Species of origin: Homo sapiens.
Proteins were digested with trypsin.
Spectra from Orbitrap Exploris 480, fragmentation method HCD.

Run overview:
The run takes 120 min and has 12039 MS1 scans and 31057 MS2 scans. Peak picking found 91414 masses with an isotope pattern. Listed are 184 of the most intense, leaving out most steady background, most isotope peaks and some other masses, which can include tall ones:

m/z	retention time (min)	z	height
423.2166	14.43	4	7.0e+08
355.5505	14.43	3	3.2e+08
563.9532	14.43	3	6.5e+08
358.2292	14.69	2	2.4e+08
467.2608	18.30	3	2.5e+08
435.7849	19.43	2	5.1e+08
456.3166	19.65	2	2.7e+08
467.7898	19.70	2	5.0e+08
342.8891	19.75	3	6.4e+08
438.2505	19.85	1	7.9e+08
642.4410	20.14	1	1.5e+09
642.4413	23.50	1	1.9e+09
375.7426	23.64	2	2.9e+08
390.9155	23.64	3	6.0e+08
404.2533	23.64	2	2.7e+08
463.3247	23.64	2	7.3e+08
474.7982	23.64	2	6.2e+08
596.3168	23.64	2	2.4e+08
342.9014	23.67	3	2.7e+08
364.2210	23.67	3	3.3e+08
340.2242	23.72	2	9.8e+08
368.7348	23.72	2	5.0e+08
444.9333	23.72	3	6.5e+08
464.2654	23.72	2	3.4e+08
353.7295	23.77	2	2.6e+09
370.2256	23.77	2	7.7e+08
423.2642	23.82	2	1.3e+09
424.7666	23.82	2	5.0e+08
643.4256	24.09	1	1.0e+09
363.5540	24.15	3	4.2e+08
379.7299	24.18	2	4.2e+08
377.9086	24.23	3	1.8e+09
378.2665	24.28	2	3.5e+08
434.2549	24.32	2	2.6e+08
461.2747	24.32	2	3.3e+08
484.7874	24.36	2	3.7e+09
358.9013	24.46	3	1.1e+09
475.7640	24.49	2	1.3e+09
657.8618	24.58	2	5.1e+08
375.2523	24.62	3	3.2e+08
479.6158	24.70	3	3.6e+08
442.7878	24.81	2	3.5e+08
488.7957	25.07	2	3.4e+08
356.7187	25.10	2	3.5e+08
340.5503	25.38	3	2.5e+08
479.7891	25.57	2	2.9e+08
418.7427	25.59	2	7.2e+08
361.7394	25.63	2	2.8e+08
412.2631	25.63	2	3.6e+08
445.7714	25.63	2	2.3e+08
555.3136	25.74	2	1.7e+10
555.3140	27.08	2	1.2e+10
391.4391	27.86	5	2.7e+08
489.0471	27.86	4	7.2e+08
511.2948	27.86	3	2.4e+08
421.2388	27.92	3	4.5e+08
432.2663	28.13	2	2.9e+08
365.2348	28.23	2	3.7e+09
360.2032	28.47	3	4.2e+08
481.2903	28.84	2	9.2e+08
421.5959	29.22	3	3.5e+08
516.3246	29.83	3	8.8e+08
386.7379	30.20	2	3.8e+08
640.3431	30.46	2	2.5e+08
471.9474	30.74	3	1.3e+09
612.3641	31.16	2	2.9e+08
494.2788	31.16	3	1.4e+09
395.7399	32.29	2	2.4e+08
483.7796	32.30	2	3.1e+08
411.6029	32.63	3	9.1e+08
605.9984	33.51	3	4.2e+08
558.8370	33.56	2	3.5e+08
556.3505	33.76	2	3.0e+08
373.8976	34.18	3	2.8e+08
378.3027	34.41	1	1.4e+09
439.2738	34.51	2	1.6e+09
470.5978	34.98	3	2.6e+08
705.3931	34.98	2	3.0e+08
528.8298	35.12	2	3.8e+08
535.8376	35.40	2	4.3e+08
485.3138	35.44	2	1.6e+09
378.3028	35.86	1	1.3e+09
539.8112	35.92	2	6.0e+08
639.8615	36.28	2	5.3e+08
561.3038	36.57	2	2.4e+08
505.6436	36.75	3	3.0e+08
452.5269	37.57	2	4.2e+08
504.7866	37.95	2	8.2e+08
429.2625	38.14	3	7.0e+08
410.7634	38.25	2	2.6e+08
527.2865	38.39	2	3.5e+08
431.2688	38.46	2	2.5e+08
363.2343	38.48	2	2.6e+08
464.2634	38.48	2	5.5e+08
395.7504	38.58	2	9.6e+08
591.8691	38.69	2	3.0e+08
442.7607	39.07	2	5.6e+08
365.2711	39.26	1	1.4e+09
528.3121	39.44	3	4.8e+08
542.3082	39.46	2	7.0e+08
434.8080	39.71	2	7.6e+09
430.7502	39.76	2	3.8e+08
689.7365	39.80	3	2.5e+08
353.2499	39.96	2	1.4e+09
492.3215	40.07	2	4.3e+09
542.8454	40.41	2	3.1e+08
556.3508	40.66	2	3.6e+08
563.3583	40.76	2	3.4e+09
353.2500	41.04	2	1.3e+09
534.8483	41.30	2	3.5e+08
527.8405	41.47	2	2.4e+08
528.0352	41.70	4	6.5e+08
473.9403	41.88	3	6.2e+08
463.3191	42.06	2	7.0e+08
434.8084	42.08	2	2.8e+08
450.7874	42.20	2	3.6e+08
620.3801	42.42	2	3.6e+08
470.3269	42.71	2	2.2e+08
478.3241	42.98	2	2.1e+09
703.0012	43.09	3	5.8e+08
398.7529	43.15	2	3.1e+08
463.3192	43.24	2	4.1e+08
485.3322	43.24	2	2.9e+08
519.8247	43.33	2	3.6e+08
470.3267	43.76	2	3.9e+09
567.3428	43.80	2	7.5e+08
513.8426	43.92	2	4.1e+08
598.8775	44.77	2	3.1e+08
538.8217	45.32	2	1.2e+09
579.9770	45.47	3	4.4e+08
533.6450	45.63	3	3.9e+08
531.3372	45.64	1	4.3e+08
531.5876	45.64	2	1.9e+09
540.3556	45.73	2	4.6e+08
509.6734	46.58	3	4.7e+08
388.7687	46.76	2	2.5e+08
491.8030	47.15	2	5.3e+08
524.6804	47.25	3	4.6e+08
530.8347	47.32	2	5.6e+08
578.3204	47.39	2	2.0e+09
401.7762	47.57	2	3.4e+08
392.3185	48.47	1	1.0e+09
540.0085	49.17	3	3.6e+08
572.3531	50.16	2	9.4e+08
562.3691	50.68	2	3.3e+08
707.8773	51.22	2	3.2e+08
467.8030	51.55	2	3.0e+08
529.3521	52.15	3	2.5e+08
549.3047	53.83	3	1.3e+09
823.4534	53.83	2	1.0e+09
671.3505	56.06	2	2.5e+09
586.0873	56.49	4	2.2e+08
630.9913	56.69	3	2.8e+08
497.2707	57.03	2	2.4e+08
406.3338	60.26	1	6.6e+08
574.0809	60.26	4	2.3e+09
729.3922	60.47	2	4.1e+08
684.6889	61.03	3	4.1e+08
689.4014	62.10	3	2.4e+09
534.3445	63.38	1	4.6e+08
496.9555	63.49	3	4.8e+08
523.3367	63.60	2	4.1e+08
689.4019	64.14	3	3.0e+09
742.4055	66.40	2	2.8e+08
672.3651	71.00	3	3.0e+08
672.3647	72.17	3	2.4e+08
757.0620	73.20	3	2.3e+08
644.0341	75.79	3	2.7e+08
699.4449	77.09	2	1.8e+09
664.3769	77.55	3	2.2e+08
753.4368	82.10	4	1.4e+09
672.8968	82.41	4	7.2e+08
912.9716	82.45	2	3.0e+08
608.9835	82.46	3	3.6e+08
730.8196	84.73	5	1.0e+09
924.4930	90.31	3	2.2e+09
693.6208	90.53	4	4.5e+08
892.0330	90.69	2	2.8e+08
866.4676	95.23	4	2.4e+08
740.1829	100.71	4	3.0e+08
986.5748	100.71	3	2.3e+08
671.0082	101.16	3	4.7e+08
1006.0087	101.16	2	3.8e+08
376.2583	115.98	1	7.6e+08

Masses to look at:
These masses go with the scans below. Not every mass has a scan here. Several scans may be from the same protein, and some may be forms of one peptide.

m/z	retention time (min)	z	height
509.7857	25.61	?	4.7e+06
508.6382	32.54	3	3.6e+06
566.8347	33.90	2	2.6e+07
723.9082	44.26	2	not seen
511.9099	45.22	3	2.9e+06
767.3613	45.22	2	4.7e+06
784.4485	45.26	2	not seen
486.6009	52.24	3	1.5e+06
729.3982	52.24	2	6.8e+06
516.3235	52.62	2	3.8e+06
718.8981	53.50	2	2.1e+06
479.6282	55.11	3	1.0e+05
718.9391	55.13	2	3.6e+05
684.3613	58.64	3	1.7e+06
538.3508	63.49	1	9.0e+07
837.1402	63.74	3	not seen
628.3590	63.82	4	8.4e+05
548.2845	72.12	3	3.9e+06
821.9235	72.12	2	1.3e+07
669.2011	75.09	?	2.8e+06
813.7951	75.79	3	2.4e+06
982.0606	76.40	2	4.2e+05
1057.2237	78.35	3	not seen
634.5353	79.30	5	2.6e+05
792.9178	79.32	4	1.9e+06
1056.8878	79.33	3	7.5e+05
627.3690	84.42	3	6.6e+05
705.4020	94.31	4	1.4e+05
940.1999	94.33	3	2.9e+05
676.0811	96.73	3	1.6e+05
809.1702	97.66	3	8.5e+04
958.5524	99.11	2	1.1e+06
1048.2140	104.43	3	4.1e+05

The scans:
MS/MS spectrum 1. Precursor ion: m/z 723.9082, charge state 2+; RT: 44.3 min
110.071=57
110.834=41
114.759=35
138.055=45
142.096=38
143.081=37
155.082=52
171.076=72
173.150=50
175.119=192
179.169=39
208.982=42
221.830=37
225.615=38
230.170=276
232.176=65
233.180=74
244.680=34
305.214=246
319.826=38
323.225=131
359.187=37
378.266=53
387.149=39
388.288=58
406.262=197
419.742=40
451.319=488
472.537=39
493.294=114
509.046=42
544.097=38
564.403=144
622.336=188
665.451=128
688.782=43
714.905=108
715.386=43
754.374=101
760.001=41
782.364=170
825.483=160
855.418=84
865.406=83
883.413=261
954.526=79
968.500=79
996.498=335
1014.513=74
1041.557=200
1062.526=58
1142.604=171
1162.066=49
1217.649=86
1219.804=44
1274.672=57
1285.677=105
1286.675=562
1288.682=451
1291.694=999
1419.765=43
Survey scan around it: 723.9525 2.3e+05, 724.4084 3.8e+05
Peptide candidates:
  [+304.2071]-TSQ[+0.9840]C[+57.0215]TLK[+304.2071] (0.99)
What each peak is: intact tag (305.214); a1 (378.266); b1 (406.262); y1 (451.319); b2 (493.294); y2 (564.403); b3 (622.336); y3 (665.451); parent-18^2 (714.905); a4 (754.374); b4 (782.364); y4 (825.483); a5 (855.418); b5-18 (865.406); b5 (883.413); y5 (954.526); a6 (968.500); b6 (996.498); y6 (1041.557)

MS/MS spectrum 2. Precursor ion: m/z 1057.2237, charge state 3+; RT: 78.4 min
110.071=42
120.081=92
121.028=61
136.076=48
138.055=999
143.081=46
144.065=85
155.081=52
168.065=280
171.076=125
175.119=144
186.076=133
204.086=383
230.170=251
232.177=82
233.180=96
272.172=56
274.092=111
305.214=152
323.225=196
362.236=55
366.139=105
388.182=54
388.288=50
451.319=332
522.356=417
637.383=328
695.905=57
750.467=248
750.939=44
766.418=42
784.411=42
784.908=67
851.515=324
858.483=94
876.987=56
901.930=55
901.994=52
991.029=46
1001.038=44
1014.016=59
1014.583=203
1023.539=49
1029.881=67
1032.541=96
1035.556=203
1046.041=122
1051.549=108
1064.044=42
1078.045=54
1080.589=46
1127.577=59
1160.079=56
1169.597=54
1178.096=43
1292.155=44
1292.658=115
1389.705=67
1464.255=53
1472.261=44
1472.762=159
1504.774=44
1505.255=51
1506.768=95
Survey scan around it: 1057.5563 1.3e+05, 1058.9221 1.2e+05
Peptide candidates:
  [+304.2071]-GM[+15.9949]TRPLSTLISSSQSC[+57.0215]QYTLDAK[+304.2071] with an M+1 precursor (0.95)
What each peak is: Imm-Y (136.076); intact tag (305.214); b1 (362.236); y1 (451.319); y2 (522.356); y3 (637.383); b10^2 (695.905); y4 (750.467); b4 (766.418); y5 (851.515); b16^2 (1014.016); y6 (1014.583); parent-64^3 (1035.556); b17^2 (1078.045); y9 (1389.705)

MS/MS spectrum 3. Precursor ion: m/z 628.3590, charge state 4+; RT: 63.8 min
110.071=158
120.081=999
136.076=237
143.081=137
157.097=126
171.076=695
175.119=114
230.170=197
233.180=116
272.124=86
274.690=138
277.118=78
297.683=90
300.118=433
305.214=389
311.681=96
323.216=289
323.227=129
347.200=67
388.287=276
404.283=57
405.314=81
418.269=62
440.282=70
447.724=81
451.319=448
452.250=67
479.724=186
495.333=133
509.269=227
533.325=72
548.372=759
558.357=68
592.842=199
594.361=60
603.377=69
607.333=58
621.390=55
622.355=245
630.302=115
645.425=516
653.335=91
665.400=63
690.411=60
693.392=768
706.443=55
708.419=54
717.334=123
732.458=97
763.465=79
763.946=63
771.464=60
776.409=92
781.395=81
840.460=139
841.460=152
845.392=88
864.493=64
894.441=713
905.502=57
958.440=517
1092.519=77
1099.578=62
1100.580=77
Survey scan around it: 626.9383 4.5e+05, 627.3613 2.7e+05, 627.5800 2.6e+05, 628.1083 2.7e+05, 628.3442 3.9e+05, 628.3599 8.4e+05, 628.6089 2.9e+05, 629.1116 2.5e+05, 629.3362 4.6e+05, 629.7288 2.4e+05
Peptide candidates:
  [+304.2071]-M[+15.9949]GLAFESTK[+304.2071]STSPPK[+304.2071] with an M+1 precursor (0.99)
What each peak is: Imm-F (120.081); y2^2 (274.690); intact tag (305.214); y3^2 (323.216); y1 (451.319); b1 (452.250); b2 (509.269); y2 (548.372); b3-64 (558.357); a3 (594.361); internal-STK[+304.2071]-18 (603.377); internal-STK[+304.2071] (621.390); b3 (622.355); y3 (645.425); a4 (665.400); b4 (693.392); internal-STK[+304.2071]S (708.419); y4 (732.458); b5 (840.460); b5 13C (841.460); b6-64 (905.502)

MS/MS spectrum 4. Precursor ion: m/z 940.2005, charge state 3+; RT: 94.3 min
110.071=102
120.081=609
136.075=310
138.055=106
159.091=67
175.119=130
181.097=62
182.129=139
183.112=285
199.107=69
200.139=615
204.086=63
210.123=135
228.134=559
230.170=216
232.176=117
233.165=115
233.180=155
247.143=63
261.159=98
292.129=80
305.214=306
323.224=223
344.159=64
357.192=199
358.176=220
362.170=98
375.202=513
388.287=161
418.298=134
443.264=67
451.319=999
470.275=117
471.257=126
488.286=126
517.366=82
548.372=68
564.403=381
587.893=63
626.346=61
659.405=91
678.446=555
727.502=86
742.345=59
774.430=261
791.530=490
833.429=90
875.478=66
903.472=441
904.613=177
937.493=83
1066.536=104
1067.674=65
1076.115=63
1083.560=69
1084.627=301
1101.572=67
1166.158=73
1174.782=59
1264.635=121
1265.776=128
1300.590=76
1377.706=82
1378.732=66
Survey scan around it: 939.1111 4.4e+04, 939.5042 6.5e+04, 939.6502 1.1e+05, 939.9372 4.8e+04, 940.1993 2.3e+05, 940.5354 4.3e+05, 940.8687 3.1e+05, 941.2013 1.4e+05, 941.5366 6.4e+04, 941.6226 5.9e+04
Peptide candidates:
  QVFLYPEK[+304.2071]DEPTYILNIK[+304.2071] (0.99)
What each peak is: Imm-F (120.081); Imm-Y (136.075); internal-PT-18 (181.097); internal-PT (199.107); a2 (200.139); b2-18 (210.123); b2 (228.134); internal-FL-28 (233.165); internal-VF (247.143); internal-FL (261.159); intact tag (305.214); internal-PTY-18 (344.159); b3-18 (357.192); b3-17 (358.176); internal-PTY (362.170); b3 (375.202); y1 (451.319); b4-18 (470.275); b4-17 (471.257); b4 (488.286); y2 (564.403); internal-PEK[+304.2071] (659.405); y3 (678.446); internal-PEK[+304.2071]D (774.430); y4 (791.530); internal-PEK[+304.2071]DE (903.472); y5 (904.613); y6 (1067.674); y13-17^2 (1076.115); y13^2 (1084.627); y14^2 (1166.158); y8 (1265.776)

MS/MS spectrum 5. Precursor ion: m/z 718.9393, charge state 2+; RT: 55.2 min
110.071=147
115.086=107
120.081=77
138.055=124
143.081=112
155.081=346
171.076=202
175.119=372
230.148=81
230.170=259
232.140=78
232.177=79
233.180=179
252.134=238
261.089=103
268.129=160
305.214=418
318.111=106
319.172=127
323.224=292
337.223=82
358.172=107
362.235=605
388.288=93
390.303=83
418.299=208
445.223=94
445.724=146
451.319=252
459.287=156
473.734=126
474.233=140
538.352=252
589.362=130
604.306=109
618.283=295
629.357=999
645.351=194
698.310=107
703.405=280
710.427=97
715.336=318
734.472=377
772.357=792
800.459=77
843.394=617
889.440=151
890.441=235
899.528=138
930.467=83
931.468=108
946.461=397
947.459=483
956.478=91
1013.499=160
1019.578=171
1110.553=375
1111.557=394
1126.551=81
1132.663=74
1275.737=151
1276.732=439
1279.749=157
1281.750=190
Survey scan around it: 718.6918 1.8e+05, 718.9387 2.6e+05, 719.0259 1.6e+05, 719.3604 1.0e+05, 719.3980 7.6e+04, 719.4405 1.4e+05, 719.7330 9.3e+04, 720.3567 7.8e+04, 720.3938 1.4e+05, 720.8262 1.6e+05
Peptide candidates:
  [+304.2071]-LGNNPVSK[+304.2071] (0.90)
What each peak is: intact tag (305.214); a1 (390.303); b1 (418.299); y1 (451.319); y2 (538.352); b3 (589.362); b4 (703.405); parent-17^2 (710.427); y4 (734.472); b5 (800.459); b6 (899.528); y7 (1019.578)

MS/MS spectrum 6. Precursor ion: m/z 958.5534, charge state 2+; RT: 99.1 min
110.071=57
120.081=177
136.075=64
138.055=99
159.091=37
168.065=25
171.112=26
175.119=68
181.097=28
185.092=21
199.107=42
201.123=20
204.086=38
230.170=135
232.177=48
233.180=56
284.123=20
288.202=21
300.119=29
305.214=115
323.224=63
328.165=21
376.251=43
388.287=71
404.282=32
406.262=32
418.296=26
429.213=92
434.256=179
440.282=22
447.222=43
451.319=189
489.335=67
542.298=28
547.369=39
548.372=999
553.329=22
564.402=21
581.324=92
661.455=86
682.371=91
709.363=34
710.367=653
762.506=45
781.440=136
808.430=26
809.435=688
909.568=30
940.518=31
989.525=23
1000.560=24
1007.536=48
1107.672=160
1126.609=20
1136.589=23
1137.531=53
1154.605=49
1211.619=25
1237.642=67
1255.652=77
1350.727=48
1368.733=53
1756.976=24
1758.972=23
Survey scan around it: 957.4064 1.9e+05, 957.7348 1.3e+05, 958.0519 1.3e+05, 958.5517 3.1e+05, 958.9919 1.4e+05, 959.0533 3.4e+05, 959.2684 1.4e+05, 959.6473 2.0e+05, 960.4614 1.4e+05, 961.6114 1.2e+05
Peptide candidates:
  [+304.2071]-EFQ[+0.9840]VPTFTIPK[+304.2071] (0.99)
What each peak is: Imm-F (120.081); internal-PT-28 (171.112); internal-PT-18 (181.097); internal-PT (199.107); intact tag (305.214); a1 (406.262); b1 (434.256); internal-PTFT (447.222); y1 (451.319); y2 (548.372); a2 (553.329); b2 (581.324); y3 (661.455); a3 (682.371); b3 (710.367); y4 (762.506); a4 (781.440); b4 (809.435); y5 (909.568); b6-18 (989.525); b6 (1007.536); y7 (1107.672); a7 (1126.609); b7-18 (1136.589); b7 (1154.605); b8-18 (1237.642); b8 (1255.652); b9-18 (1350.727); b9 (1368.733)

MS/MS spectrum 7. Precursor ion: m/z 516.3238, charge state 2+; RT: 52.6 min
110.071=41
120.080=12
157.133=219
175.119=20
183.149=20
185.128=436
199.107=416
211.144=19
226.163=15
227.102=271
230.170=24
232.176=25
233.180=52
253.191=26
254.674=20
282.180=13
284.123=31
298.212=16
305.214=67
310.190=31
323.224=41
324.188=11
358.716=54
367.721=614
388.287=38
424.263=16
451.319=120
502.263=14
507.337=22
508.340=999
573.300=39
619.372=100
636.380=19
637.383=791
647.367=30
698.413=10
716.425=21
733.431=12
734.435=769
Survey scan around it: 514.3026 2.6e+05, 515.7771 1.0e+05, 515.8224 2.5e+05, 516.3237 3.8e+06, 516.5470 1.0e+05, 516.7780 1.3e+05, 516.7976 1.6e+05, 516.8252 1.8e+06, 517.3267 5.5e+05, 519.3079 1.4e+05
Peptide candidates:
  LAIPEGK[+304.2071] (0.98)
What each peak is: a2 (157.133); internal-IP-28 (183.149); b2 (185.128); internal-PE-28 (199.107); internal-IP (211.144); internal-PE (227.102); internal-AIP (282.180); internal-PEG (284.123); b3 (298.212); intact tag (305.214); y4-18^2 (358.716); y4^2 (367.721); y5^2 (424.263); y1 (451.319); y2 (508.340); y3-18 (619.372); y3 (637.383); y4-18 (716.425); y4 (734.435)

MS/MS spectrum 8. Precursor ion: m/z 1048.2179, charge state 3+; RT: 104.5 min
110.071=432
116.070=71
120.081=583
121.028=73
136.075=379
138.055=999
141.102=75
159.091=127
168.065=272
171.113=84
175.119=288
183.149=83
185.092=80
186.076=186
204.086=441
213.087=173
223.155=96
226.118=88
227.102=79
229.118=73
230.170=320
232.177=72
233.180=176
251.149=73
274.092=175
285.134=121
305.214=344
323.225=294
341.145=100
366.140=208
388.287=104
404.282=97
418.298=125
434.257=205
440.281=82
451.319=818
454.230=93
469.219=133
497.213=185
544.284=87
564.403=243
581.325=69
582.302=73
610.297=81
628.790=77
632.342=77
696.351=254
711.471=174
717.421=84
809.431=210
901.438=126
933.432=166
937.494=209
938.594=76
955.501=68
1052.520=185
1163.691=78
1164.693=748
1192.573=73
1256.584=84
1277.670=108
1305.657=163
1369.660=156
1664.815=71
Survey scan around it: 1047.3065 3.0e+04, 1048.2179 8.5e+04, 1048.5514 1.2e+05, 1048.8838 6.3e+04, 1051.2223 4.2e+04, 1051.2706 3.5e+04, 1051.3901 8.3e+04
Peptide candidates:
  [+304.2071]-EFN[+0.9840]LQN[+0.9840]M[+15.9949]GLPDFHIPENLFLK[+304.2071] (0.98)
What each peak is: Imm-H (110.071); Imm-F (120.081); intact tag (305.214); internal-PEN (341.145); b1 (434.257); y1 (451.319); internal-IPEN (454.230); internal-PDFH (497.213); y2 (564.403); b2 (581.325); internal-PDFHI (610.297); b3 (696.351); y3 (711.471); b4 (809.431); b13^2 (933.432); b5 (937.494); y5 (938.594); b6 (1052.520); y7 (1164.693); b8-64 (1192.573); b8 (1256.584); b9-64 (1305.657); b9 (1369.660); b12-64 (1664.815)

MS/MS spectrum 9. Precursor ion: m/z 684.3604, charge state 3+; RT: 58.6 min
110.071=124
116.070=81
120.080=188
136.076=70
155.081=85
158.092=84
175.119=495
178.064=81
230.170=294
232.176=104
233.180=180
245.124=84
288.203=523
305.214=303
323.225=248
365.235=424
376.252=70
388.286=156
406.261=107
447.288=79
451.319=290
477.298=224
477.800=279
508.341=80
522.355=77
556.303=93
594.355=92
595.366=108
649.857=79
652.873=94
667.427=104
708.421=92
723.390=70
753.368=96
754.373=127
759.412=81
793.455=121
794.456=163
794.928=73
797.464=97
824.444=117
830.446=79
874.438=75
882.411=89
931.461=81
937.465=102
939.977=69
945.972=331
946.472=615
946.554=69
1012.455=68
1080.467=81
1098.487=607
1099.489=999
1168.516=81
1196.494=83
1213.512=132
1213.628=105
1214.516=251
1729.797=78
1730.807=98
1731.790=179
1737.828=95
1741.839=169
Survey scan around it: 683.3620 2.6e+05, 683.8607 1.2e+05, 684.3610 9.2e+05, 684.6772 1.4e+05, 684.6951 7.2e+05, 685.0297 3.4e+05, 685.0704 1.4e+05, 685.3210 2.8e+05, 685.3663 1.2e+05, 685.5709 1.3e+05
Peptide candidates:
  [+304.2071]-TK[+304.2071]N[+0.9840]SEEFAAAMSR (0.99)
What each peak is: Imm-F (120.080); y1-17 (158.092); y1 (175.119); y2-17 (245.124); intact tag (305.214); b1 (406.261); b3^2 (477.298); b6^2 (649.857); b7^2 (723.390); y7 (753.368); y8 (882.411); y10-18 (1080.467); y10 (1098.487); y11-17 (1196.494); y11 (1213.512)

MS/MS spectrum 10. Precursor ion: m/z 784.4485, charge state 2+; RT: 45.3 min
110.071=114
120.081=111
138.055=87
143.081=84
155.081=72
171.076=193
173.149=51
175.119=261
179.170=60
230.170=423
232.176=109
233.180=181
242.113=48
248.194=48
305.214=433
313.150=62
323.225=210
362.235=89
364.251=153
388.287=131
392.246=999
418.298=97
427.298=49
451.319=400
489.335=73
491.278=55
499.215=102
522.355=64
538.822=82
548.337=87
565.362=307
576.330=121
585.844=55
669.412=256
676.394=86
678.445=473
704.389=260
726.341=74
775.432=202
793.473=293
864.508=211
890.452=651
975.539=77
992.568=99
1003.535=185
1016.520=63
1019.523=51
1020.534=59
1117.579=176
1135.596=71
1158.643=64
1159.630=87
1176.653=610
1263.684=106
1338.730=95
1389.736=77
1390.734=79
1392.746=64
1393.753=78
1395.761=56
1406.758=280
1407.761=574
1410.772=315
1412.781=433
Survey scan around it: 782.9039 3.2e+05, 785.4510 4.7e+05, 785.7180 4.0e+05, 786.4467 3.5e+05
Peptide candidates:
  [+304.2071]-SPSQADINK[+304.2071] (0.99)
What each peak is: intact tag (305.214); internal-PSQ (313.150); a1 (364.251); b1 (392.246); y1 (451.319); internal-PSQAD (499.215); a3 (548.337); y2 (565.362); b3 (576.330); a4 (676.394); y3 (678.445); b4 (704.389); b5 (775.432); y4 (793.473); y5 (864.508); b6 (890.452); y6-17 (975.539); y6 (992.568); b7 (1003.535); b8 (1117.579); y8-18 (1158.643); y8-17 (1159.630); y8 (1176.653)

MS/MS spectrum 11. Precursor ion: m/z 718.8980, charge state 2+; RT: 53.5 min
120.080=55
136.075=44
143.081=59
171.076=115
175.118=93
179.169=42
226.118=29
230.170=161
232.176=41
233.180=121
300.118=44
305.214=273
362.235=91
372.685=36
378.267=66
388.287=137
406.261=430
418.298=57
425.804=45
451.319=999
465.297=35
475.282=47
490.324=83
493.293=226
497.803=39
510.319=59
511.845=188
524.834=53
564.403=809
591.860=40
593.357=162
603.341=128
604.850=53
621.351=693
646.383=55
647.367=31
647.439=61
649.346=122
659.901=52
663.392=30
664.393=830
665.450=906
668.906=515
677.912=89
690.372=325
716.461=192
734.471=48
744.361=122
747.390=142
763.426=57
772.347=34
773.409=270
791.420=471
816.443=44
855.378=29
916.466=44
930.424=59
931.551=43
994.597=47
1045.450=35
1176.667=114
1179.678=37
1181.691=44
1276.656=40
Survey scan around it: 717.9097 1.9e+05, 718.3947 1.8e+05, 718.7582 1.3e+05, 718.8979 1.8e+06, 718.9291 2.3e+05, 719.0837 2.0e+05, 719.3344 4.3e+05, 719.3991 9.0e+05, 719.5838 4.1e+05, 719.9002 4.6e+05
Compared with scan 1, the neutral mass is about 10.02 Da lighter. Shared peaks include scan 1's b1, b2, y1, y2 and y3. Shifted by that mass: that scan's b4 to 772.347.
Peptide candidates:
  [+304.2071]-TSQC[+47.9847]TLK[+304.2071] (0.90)
What each peak is: intact tag (305.214); a1 (378.267); b1 (406.261); y1 (451.319); a2 (465.297); b2-18 (475.282); b2 (493.293); y2 (564.403); a3 (593.357); b3-18 (603.341); b3 (621.351); y3-18 (647.439); y3 (665.450); b4 (772.347); y4 (816.443); b5-18 (855.378)

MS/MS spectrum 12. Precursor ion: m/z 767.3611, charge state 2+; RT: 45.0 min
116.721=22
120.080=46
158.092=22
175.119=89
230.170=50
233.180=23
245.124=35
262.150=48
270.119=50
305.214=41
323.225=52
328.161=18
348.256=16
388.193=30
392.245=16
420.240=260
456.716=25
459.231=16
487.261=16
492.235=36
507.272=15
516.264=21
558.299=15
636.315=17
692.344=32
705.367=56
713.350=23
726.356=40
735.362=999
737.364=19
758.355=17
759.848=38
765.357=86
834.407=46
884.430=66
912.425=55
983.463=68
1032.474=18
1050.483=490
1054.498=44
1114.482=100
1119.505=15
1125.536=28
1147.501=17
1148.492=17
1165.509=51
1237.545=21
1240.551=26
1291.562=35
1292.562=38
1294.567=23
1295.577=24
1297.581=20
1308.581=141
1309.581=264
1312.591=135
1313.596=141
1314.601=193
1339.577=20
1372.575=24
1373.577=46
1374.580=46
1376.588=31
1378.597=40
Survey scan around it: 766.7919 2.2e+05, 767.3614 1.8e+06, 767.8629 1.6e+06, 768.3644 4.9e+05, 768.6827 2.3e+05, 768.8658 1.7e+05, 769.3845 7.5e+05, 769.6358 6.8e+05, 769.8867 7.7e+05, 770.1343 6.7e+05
Peptide candidates:
  [+304.2071]-N[+0.9840]SEEFAAAM[+15.9949]SR (0.99)
What each peak is: Imm-F (120.080); y1-17 (158.092); y1 (175.119); y2-17 (245.124); y2 (262.150); intact tag (305.214); a1 (392.245); b1 (420.240); y5-64 (487.261); b2 (507.272); y6-64 (558.299); b3 (636.315); y7-64 (705.367); parent-64^2 (735.362); a4 (737.364); parent-18^2 (758.355); b4 (765.357); y8-64 (834.407); a5 (884.430); b5 (912.425); b6 (983.463); y10-64 (1050.483); b7 (1054.498); y10 (1114.482); b8 (1125.536)

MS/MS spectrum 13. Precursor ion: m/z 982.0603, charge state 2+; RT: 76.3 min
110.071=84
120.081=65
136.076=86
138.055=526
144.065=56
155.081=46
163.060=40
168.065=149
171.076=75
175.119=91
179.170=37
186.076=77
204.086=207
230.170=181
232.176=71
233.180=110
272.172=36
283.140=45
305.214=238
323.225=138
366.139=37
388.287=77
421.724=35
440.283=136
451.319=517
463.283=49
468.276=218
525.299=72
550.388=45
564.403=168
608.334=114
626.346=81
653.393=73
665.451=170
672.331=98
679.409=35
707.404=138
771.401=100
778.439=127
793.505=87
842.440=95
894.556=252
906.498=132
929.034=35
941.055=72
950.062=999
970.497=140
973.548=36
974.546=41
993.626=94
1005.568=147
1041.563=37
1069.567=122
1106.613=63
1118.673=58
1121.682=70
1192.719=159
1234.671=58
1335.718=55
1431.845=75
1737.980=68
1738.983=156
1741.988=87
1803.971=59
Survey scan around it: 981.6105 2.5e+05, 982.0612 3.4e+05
Peptide candidates:
  [+304.2071]-YGM[+15.9949]VAQVTQTLK[+304.2071] (0.99)
What each peak is: Imm-Y (136.076); intact tag (305.214); a1 (440.283); y1 (451.319); b1 (468.276); b2 (525.299); y2 (564.403); b3-64 (608.334); y3 (665.451); b3 (672.331); b4-64 (707.404); b4 (771.401); b5-64 (778.439); y4 (793.505); b5 (842.440); y5 (894.556); b6-64 (906.498); parent-64^2 (950.062); b6 (970.497); parent-17^2 (973.548); y6 (993.626); b7-64 (1005.568); b7 (1069.567); b8-64 (1106.613); y7 (1121.682); y8 (1192.719); b9-64 (1234.671); b10-64 (1335.718); y11-64 (1431.845)

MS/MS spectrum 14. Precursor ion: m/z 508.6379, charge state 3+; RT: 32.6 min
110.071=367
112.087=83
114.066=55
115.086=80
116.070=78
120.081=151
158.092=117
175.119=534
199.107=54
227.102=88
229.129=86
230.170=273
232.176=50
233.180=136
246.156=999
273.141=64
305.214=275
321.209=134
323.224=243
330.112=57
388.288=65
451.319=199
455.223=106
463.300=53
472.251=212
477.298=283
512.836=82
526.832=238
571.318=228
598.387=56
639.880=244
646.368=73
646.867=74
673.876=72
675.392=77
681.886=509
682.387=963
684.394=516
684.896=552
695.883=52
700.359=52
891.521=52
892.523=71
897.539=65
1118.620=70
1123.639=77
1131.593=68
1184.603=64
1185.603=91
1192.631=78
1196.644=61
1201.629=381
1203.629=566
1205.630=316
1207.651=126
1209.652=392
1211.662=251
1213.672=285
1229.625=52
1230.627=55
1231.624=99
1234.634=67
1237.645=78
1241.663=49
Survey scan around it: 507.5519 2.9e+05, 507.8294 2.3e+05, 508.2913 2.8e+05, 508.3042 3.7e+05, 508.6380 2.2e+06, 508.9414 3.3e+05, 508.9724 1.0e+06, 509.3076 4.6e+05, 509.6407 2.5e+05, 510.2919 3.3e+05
Peptide candidates:
  [+304.2071]-SK[+304.2071]EVPEAR (0.98)
What each peak is: Imm-R-17 (112.087); y1-17 (158.092); y1 (175.119); y2-17 (229.129); y2 (246.156); intact tag (305.214); y4-17 (455.223); y4 (472.251); b3^2 (477.298); b4^2 (526.832); y5 (571.318); b6^2 (639.880); b7^2 (675.392); y6 (700.359)

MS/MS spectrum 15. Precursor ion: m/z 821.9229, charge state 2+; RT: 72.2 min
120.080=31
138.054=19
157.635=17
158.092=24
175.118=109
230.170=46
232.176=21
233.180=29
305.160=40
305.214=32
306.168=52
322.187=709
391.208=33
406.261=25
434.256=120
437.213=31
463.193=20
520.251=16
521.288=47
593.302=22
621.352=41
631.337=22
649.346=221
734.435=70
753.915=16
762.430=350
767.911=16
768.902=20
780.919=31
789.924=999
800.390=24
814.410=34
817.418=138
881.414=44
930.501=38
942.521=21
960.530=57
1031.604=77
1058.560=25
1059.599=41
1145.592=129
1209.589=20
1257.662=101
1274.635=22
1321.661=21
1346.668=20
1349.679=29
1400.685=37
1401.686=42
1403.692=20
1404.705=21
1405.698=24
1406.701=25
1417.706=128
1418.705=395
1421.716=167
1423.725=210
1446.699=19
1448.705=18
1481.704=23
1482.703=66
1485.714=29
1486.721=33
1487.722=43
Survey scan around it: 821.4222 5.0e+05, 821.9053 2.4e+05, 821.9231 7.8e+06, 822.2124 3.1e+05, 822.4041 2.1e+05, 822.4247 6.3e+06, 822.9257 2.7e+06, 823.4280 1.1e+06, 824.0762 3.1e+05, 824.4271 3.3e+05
Peptide candidates:
  [+304.2071]-ESQLPTVM[+15.9949]DFR (0.99)
What each peak is: Imm-F (120.080); y1-17 (158.092); y1 (175.118); y2-17 (305.160); intact tag (305.214); y2 (322.187); a1 (406.261); b1 (434.256); y3 (437.213); y4-64 (520.251); b2 (521.288); a3 (621.352); b3-18 (631.337); b3 (649.346); a4 (734.435); b4 (762.430); parent-64^2 (789.924); y7-64 (817.418); y7 (881.414); y8-64 (930.501); b6-18 (942.521); b6 (960.530); a7 (1031.604); y9-64 (1058.560); b7 (1059.599); y10-64 (1145.592); y10 (1209.589); b9-64 (1257.662); b9 (1321.661)

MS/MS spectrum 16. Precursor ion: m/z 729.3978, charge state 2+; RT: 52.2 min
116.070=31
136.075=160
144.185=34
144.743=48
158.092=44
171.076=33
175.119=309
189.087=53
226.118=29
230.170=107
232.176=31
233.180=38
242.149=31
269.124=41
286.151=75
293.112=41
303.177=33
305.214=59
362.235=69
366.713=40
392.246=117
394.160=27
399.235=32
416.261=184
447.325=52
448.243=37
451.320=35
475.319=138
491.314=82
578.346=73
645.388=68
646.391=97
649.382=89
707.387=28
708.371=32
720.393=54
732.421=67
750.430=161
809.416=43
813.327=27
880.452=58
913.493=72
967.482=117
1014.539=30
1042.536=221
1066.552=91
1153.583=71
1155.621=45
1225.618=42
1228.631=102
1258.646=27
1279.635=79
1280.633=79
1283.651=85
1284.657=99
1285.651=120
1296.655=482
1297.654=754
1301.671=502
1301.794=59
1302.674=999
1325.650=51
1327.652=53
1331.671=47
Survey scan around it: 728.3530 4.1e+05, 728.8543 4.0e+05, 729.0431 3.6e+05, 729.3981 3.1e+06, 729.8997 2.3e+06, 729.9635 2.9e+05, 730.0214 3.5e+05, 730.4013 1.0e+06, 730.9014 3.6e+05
Peptide candidates:
  [+304.2071]-SVSATYELQR (0.99)
What each peak is: Imm-Y (136.075); y1-17 (158.092); y1 (175.119); y2-17 (286.151); y2 (303.177); intact tag (305.214); b1 (392.246); internal-TYE (394.160); y3-17 (399.235); y3 (416.261); b2 (491.314); b3 (578.346); b4 (649.382); y5 (708.371); parent-18^2 (720.393); b5-18 (732.421); b5 (750.430); y6 (809.416); y7 (880.452); b6 (913.493); y8 (967.482); a7 (1014.539); b7 (1042.536); y9 (1066.552); b8 (1155.621)

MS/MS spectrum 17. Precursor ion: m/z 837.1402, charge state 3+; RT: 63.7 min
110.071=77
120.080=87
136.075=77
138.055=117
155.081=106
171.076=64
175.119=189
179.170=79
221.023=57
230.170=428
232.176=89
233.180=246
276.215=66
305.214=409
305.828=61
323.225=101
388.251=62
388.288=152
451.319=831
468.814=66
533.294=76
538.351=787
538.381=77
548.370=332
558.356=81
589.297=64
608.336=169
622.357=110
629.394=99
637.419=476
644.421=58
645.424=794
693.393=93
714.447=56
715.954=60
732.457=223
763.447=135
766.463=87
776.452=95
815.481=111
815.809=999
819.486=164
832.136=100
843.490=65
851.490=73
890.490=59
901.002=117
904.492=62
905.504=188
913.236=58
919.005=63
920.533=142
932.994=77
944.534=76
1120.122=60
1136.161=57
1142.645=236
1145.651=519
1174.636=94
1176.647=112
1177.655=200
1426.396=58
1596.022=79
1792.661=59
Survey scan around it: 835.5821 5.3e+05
Peptide candidates:
  [+304.2071]-M[+15.9949]GLAFESTK[+304.2071]STSPPK[+304.2071] (0.98)
What each peak is: Imm-F (120.080); intact tag (305.214); y1 (451.319); y2 (548.370); b3-64 (558.356); b3 (622.357); b4-64 (629.394); y3 (645.424); b4 (693.393); y4-18 (714.447); y4 (732.457); y5-18 (815.481); parent-64^3 (815.809); b6-64 (905.504); y6 (920.533); b12^2 (932.994); y12^2 (944.534)

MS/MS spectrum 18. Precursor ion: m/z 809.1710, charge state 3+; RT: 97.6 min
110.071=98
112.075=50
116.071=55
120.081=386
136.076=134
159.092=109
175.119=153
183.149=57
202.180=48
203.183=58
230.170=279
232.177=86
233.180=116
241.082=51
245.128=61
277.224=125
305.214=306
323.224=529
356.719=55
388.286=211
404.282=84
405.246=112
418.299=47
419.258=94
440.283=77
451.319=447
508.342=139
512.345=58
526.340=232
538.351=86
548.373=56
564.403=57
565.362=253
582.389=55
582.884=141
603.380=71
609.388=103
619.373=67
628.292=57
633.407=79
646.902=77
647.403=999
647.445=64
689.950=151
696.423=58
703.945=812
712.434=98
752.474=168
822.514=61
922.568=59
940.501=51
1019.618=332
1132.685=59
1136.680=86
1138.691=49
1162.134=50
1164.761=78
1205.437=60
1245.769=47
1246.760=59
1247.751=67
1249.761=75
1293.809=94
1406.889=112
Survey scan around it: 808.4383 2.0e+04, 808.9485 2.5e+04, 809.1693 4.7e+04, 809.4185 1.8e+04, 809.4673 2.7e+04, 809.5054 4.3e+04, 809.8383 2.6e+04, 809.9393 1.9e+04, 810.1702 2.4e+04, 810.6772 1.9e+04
Peptide candidates:
  [+304.2071]-NSLK[+304.2071]IEIPLPFGGK[+304.2071] (0.99)
What each peak is: Imm-F (120.081); internal-PF (245.128); intact tag (305.214); y4^2 (356.719); y5^2 (405.246); b1 (419.258); y1 (451.319); y2 (508.342); b4^2 (526.340); y3 (565.362); b5^2 (582.884); b3 (619.373); b6^2 (647.403); b7^2 (703.945); y4 (712.434); b8^2 (752.474); y6 (922.568); y7 (1019.618); b5 (1164.761); b6 (1293.809); b7 (1406.889)

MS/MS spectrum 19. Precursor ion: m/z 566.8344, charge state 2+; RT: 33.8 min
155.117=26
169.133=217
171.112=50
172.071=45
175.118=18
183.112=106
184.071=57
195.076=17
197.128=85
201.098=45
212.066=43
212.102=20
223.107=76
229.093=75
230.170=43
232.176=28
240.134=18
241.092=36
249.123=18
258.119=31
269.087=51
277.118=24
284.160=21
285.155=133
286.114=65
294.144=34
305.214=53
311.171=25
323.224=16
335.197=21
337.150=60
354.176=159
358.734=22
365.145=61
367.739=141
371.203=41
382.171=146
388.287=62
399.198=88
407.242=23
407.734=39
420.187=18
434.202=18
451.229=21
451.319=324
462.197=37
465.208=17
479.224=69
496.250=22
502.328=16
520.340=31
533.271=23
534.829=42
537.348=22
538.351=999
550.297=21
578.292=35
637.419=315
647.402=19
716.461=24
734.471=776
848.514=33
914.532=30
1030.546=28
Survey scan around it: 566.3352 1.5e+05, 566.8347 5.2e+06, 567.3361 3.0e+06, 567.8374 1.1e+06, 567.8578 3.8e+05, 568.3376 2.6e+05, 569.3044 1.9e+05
Compared with scan 5, the neutral mass is about 304.21 Da lighter. Recurring here: that scan's y1, y2 and y4. Shifted by that mass: scan 5's b3 to 285.155, b4 to 399.198, b5 to 496.250.
Peptide candidates:
  LGNNPVSK[+304.2071] (0.99)
What each peak is: internal-PV-28 (169.133); b2 (171.112); internal-GN (172.071); internal-PV (197.128); internal-NN-28 (201.098); internal-NP (212.102); internal-NN (229.093); internal-PVS (284.160); b3 (285.155); internal-GNN (286.114); intact tag (305.214); internal-NPV (311.171); y4-18^2 (358.734); y4^2 (367.739); a4 (371.203); b4-17 (382.171); b4 (399.198); y1 (451.319); b5-17 (479.224); b5 (496.250); y2-18 (520.340); y2 (538.351); b6-17 (578.292); y3 (637.419); y4-18 (716.461); y4 (734.471); y5 (848.514)

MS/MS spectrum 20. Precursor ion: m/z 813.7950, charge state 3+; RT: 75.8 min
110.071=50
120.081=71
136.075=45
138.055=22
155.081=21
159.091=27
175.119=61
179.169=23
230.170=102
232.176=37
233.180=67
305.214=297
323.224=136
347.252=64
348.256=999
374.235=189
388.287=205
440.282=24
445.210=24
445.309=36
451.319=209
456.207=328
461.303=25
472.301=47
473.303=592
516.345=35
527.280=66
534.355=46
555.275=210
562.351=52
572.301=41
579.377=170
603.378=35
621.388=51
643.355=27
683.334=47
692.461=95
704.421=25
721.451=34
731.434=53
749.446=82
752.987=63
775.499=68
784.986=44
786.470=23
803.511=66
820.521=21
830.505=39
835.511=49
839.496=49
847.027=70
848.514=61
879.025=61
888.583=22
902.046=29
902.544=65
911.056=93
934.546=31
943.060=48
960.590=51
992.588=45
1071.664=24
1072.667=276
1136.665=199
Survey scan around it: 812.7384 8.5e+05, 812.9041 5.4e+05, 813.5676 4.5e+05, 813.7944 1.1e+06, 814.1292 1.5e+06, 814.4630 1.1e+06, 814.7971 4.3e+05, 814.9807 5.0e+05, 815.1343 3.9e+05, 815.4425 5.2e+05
Peptide candidates:
  [+304.2071]-C[+47.9847]VQSTK[+304.2071]PSLM[+15.9949]IQK[+304.2071] (0.90)
What each peak is: intact tag (305.214); internal-PSLM[+15.9949] (445.210); y1 (451.319); b1 (456.207); a2 (527.280); b2 (555.275); y2-17 (562.351); y2 (579.377); internal-STK[+304.2071]-18 (603.378); internal-STK[+304.2071] (621.388); b6-18^2 (643.355); b3 (683.334); y3 (692.461); internal-QSTK[+304.2071] (749.446); y8-64^2 (752.987); y4-64 (775.499); y8^2 (784.986); y9-64^2 (803.511); y9^2 (835.511); y4 (839.496); y10-64^2 (847.027); y10^2 (879.025); y5-64 (888.583); y11-64^2 (911.056); y11-17^2 (934.546); y11^2 (943.060); y12-64^2 (960.590); y12^2 (992.588); y7-64 (1072.667); y7 (1136.665)

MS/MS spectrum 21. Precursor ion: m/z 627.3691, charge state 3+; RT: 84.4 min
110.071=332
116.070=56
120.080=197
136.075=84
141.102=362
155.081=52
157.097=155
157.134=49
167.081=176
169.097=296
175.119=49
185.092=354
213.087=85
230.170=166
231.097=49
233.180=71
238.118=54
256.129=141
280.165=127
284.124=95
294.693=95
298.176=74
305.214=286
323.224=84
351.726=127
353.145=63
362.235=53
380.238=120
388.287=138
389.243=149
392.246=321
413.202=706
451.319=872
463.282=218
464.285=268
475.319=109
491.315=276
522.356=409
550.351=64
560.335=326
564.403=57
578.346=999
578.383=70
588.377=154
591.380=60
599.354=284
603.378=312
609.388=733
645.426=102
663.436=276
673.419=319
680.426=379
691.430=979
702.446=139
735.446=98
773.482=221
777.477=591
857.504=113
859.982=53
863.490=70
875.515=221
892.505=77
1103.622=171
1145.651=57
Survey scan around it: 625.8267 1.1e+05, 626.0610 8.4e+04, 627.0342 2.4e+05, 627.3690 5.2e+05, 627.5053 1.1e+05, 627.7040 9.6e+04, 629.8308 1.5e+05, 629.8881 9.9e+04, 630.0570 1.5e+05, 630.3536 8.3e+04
Peptide candidates:
  [+304.2071]-SVSLPSLDPASAK[+304.2071] (0.99)
What each peak is: internal-PA-28 (141.102); internal-PS-28 (157.097); internal-PS-18 (167.081); internal-PA (169.097); internal-PS (185.092); internal-DP (213.087); internal-PAS-18 (238.118); internal-PAS (256.129); internal-SLP-18 (280.165); internal-DPA (284.124); internal-SLP (298.176); intact tag (305.214); y5-18^2 (380.238); y5^2 (389.243); b1 (392.246); internal-PSLD (413.202); y1 (451.319); b2 (491.315); y2 (522.356); a3 (550.351); b3-18 (560.335); b3 (578.346); y3-18 (591.380); y3 (609.388); a4 (663.436); b4-18 (673.419); y4 (680.426); b4 (691.430); y5 (777.477); b6-18 (857.504); b6 (875.515); y6 (892.505); b8 (1103.622)
Apparently also in the isolation window: [+304.2071]-GLQVALEEFHK[+304.2071] [z=3] - b2 (475.319); y2 (588.377); b3 (603.378); b4 (702.446); y3 (735.446); b5 (773.482)

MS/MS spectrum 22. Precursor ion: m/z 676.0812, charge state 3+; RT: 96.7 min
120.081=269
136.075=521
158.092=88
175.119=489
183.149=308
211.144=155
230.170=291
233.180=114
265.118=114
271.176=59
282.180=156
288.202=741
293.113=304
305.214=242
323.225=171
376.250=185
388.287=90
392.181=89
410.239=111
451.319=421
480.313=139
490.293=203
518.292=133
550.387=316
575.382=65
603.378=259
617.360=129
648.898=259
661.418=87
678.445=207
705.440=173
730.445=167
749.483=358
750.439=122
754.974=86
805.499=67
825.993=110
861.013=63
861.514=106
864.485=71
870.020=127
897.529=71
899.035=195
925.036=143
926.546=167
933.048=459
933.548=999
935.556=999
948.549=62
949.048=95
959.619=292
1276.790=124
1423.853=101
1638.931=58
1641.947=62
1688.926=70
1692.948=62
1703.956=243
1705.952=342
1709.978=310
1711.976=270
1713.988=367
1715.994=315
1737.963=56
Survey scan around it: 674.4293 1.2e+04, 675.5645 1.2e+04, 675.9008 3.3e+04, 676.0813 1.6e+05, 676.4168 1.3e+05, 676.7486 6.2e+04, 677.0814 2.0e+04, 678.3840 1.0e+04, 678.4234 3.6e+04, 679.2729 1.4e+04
Peptide candidates:
  [+304.2071]-ANLFNK[+304.2071]LVTELR (0.99)
What each peak is: Imm-F (120.081); y1-17 (158.092); y1 (175.119); y2-17 (271.176); y2 (288.202); intact tag (305.214); b1 (376.250); b2 (490.293); y4 (518.292); a3 (575.382); b3 (603.378); y5 (617.360); b6^2 (648.898); b7^2 (705.440); y6 (730.445); b4 (750.439); b8^2 (754.974); b9^2 (805.499); y11^2 (825.993); b10-18^2 (861.013); b10-17^2 (861.514); b5 (864.485); b10^2 (870.020); y8 (1276.790); y9 (1423.853)

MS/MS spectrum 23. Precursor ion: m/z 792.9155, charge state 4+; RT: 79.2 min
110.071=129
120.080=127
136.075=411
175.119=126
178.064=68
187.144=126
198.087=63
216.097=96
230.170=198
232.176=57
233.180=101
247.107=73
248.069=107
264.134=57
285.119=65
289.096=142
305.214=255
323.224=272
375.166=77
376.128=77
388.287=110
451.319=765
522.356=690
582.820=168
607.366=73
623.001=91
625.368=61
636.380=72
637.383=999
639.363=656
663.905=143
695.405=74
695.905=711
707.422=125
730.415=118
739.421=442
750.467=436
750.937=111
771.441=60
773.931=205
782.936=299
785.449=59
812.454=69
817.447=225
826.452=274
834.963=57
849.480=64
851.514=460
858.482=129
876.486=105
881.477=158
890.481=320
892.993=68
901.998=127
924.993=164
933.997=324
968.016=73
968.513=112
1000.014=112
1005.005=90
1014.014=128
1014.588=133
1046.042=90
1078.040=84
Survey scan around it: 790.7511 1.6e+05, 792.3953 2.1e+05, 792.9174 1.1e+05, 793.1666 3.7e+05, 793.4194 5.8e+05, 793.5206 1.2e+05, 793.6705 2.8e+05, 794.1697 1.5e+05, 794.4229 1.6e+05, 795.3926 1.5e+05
Peptide candidates:
  [+304.2071]-GM[+15.9949]TRPLSTLISSSQSC[+57.0215]QYTLDAK[+304.2071] (0.99)
What each peak is: Imm-Y (136.075); internal-SQ-18 (198.087); internal-SQ (216.097); internal-SC[+57.0215] (248.069); internal-C[+57.0215]Q (289.096); intact tag (305.214); internal-QSC[+57.0215] (376.128); y1 (451.319); y2 (522.356); b8^2 (582.820); y3 (637.383); b9^2 (639.363); b10^2 (695.905); b11-18^2 (730.415); b11^2 (739.421); y4 (750.467); b12-18^2 (773.931); b12^2 (782.936); b13-18^2 (817.447); b13^2 (826.452); y5 (851.514); b14-18^2 (881.477); b14^2 (890.481); b15-18^2 (924.993); b15^2 (933.997); b16-18^2 (1005.005); b16^2 (1014.014); b17^2 (1078.040)

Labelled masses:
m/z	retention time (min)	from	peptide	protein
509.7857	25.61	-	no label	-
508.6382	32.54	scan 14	[+304.2071]-SK[+304.2071]EVPEAR	APOB
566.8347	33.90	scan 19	LGNNPVSK[+304.2071]	APOB
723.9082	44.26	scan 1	[+304.2071]-TSQ[+0.9840]C[+57.0215]TLK[+304.2071]	APOB
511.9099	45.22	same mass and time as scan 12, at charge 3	[+304.2071]-N[+0.9840]SEEFAAAM[+15.9949]SR	APOB
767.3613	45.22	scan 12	[+304.2071]-N[+0.9840]SEEFAAAM[+15.9949]SR	APOB
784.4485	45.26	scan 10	[+304.2071]-SPSQADINK[+304.2071]	APOB
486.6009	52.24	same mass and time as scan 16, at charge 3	[+304.2071]-SVSATYELQR	APOB
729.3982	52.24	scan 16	[+304.2071]-SVSATYELQR	APOB
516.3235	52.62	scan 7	LAIPEGK[+304.2071]	APOB
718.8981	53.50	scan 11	[+304.2071]-TSQC[+47.9847]TLK[+304.2071]	APOB
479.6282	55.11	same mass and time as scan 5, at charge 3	[+304.2071]-LGNNPVSK[+304.2071]	APOB
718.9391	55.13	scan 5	[+304.2071]-LGNNPVSK[+304.2071]	APOB
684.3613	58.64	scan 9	[+304.2071]-TK[+304.2071]N[+0.9840]SEEFAAAMSR	APOB
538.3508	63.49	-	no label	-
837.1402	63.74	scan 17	[+304.2071]-M[+15.9949]GLAFESTK[+304.2071]STSPPK[+304.2071]	APOB
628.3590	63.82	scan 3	[+304.2071]-M[+15.9949]GLAFESTK[+304.2071]STSPPK[+304.2071] with an M+1 precursor	APOB
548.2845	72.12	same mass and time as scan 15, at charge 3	[+304.2071]-ESQLPTVM[+15.9949]DFR	APOB
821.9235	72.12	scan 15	[+304.2071]-ESQLPTVM[+15.9949]DFR	APOB
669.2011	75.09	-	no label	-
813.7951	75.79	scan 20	[+304.2071]-C[+47.9847]VQSTK[+304.2071]PSLM[+15.9949]IQK[+304.2071]	APOB
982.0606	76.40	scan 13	[+304.2071]-YGM[+15.9949]VAQVTQTLK[+304.2071]	APOB
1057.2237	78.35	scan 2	[+304.2071]-GM[+15.9949]TRPLSTLISSSQSC[+57.0215]QYTLDAK[+304.2071] with an M+1 precursor	APOB
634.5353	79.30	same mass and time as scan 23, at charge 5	[+304.2071]-GM[+15.9949]TRPLSTLISSSQSC[+57.0215]QYTLDAK[+304.2071]	APOB
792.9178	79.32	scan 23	[+304.2071]-GM[+15.9949]TRPLSTLISSSQSC[+57.0215]QYTLDAK[+304.2071]	APOB
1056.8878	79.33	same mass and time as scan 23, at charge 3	[+304.2071]-GM[+15.9949]TRPLSTLISSSQSC[+57.0215]QYTLDAK[+304.2071]	APOB
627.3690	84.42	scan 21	[+304.2071]-SVSLPSLDPASAK[+304.2071]	APOB
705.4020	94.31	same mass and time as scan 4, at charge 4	QVFLYPEK[+304.2071]DEPTYILNIK[+304.2071]	APOB
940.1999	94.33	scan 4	QVFLYPEK[+304.2071]DEPTYILNIK[+304.2071]	APOB
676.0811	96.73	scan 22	[+304.2071]-ANLFNK[+304.2071]LVTELR	APOB
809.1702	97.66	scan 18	[+304.2071]-NSLK[+304.2071]IEIPLPFGGK[+304.2071]	APOB
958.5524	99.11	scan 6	[+304.2071]-EFQ[+0.9840]VPTFTIPK[+304.2071]	APOB
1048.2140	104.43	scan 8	[+304.2071]-EFN[+0.9840]LQN[+0.9840]M[+15.9949]GLPDFHIPENLFLK[+304.2071]	APOB

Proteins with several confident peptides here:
- Scans 1, 2, 3, 4, 5, 6, 7, 8, 9, 10, 11, 12, 13, 14, 15, 16, 17, 18, 19, 20, 21, 22 and 23: 19 peptides of Apolipoprotein B-100 (APOB, P04114). These scans cover residues 94-100, 116-128, 133-157, 230-252, 276-287, 306-320, 345-356, 513-525, 568-576, 621-631, 642-654, 767-774, 1015-1024, 1260-1280, 1292-1305, 1334-1344 and 1443-1450 of its 4563 residues.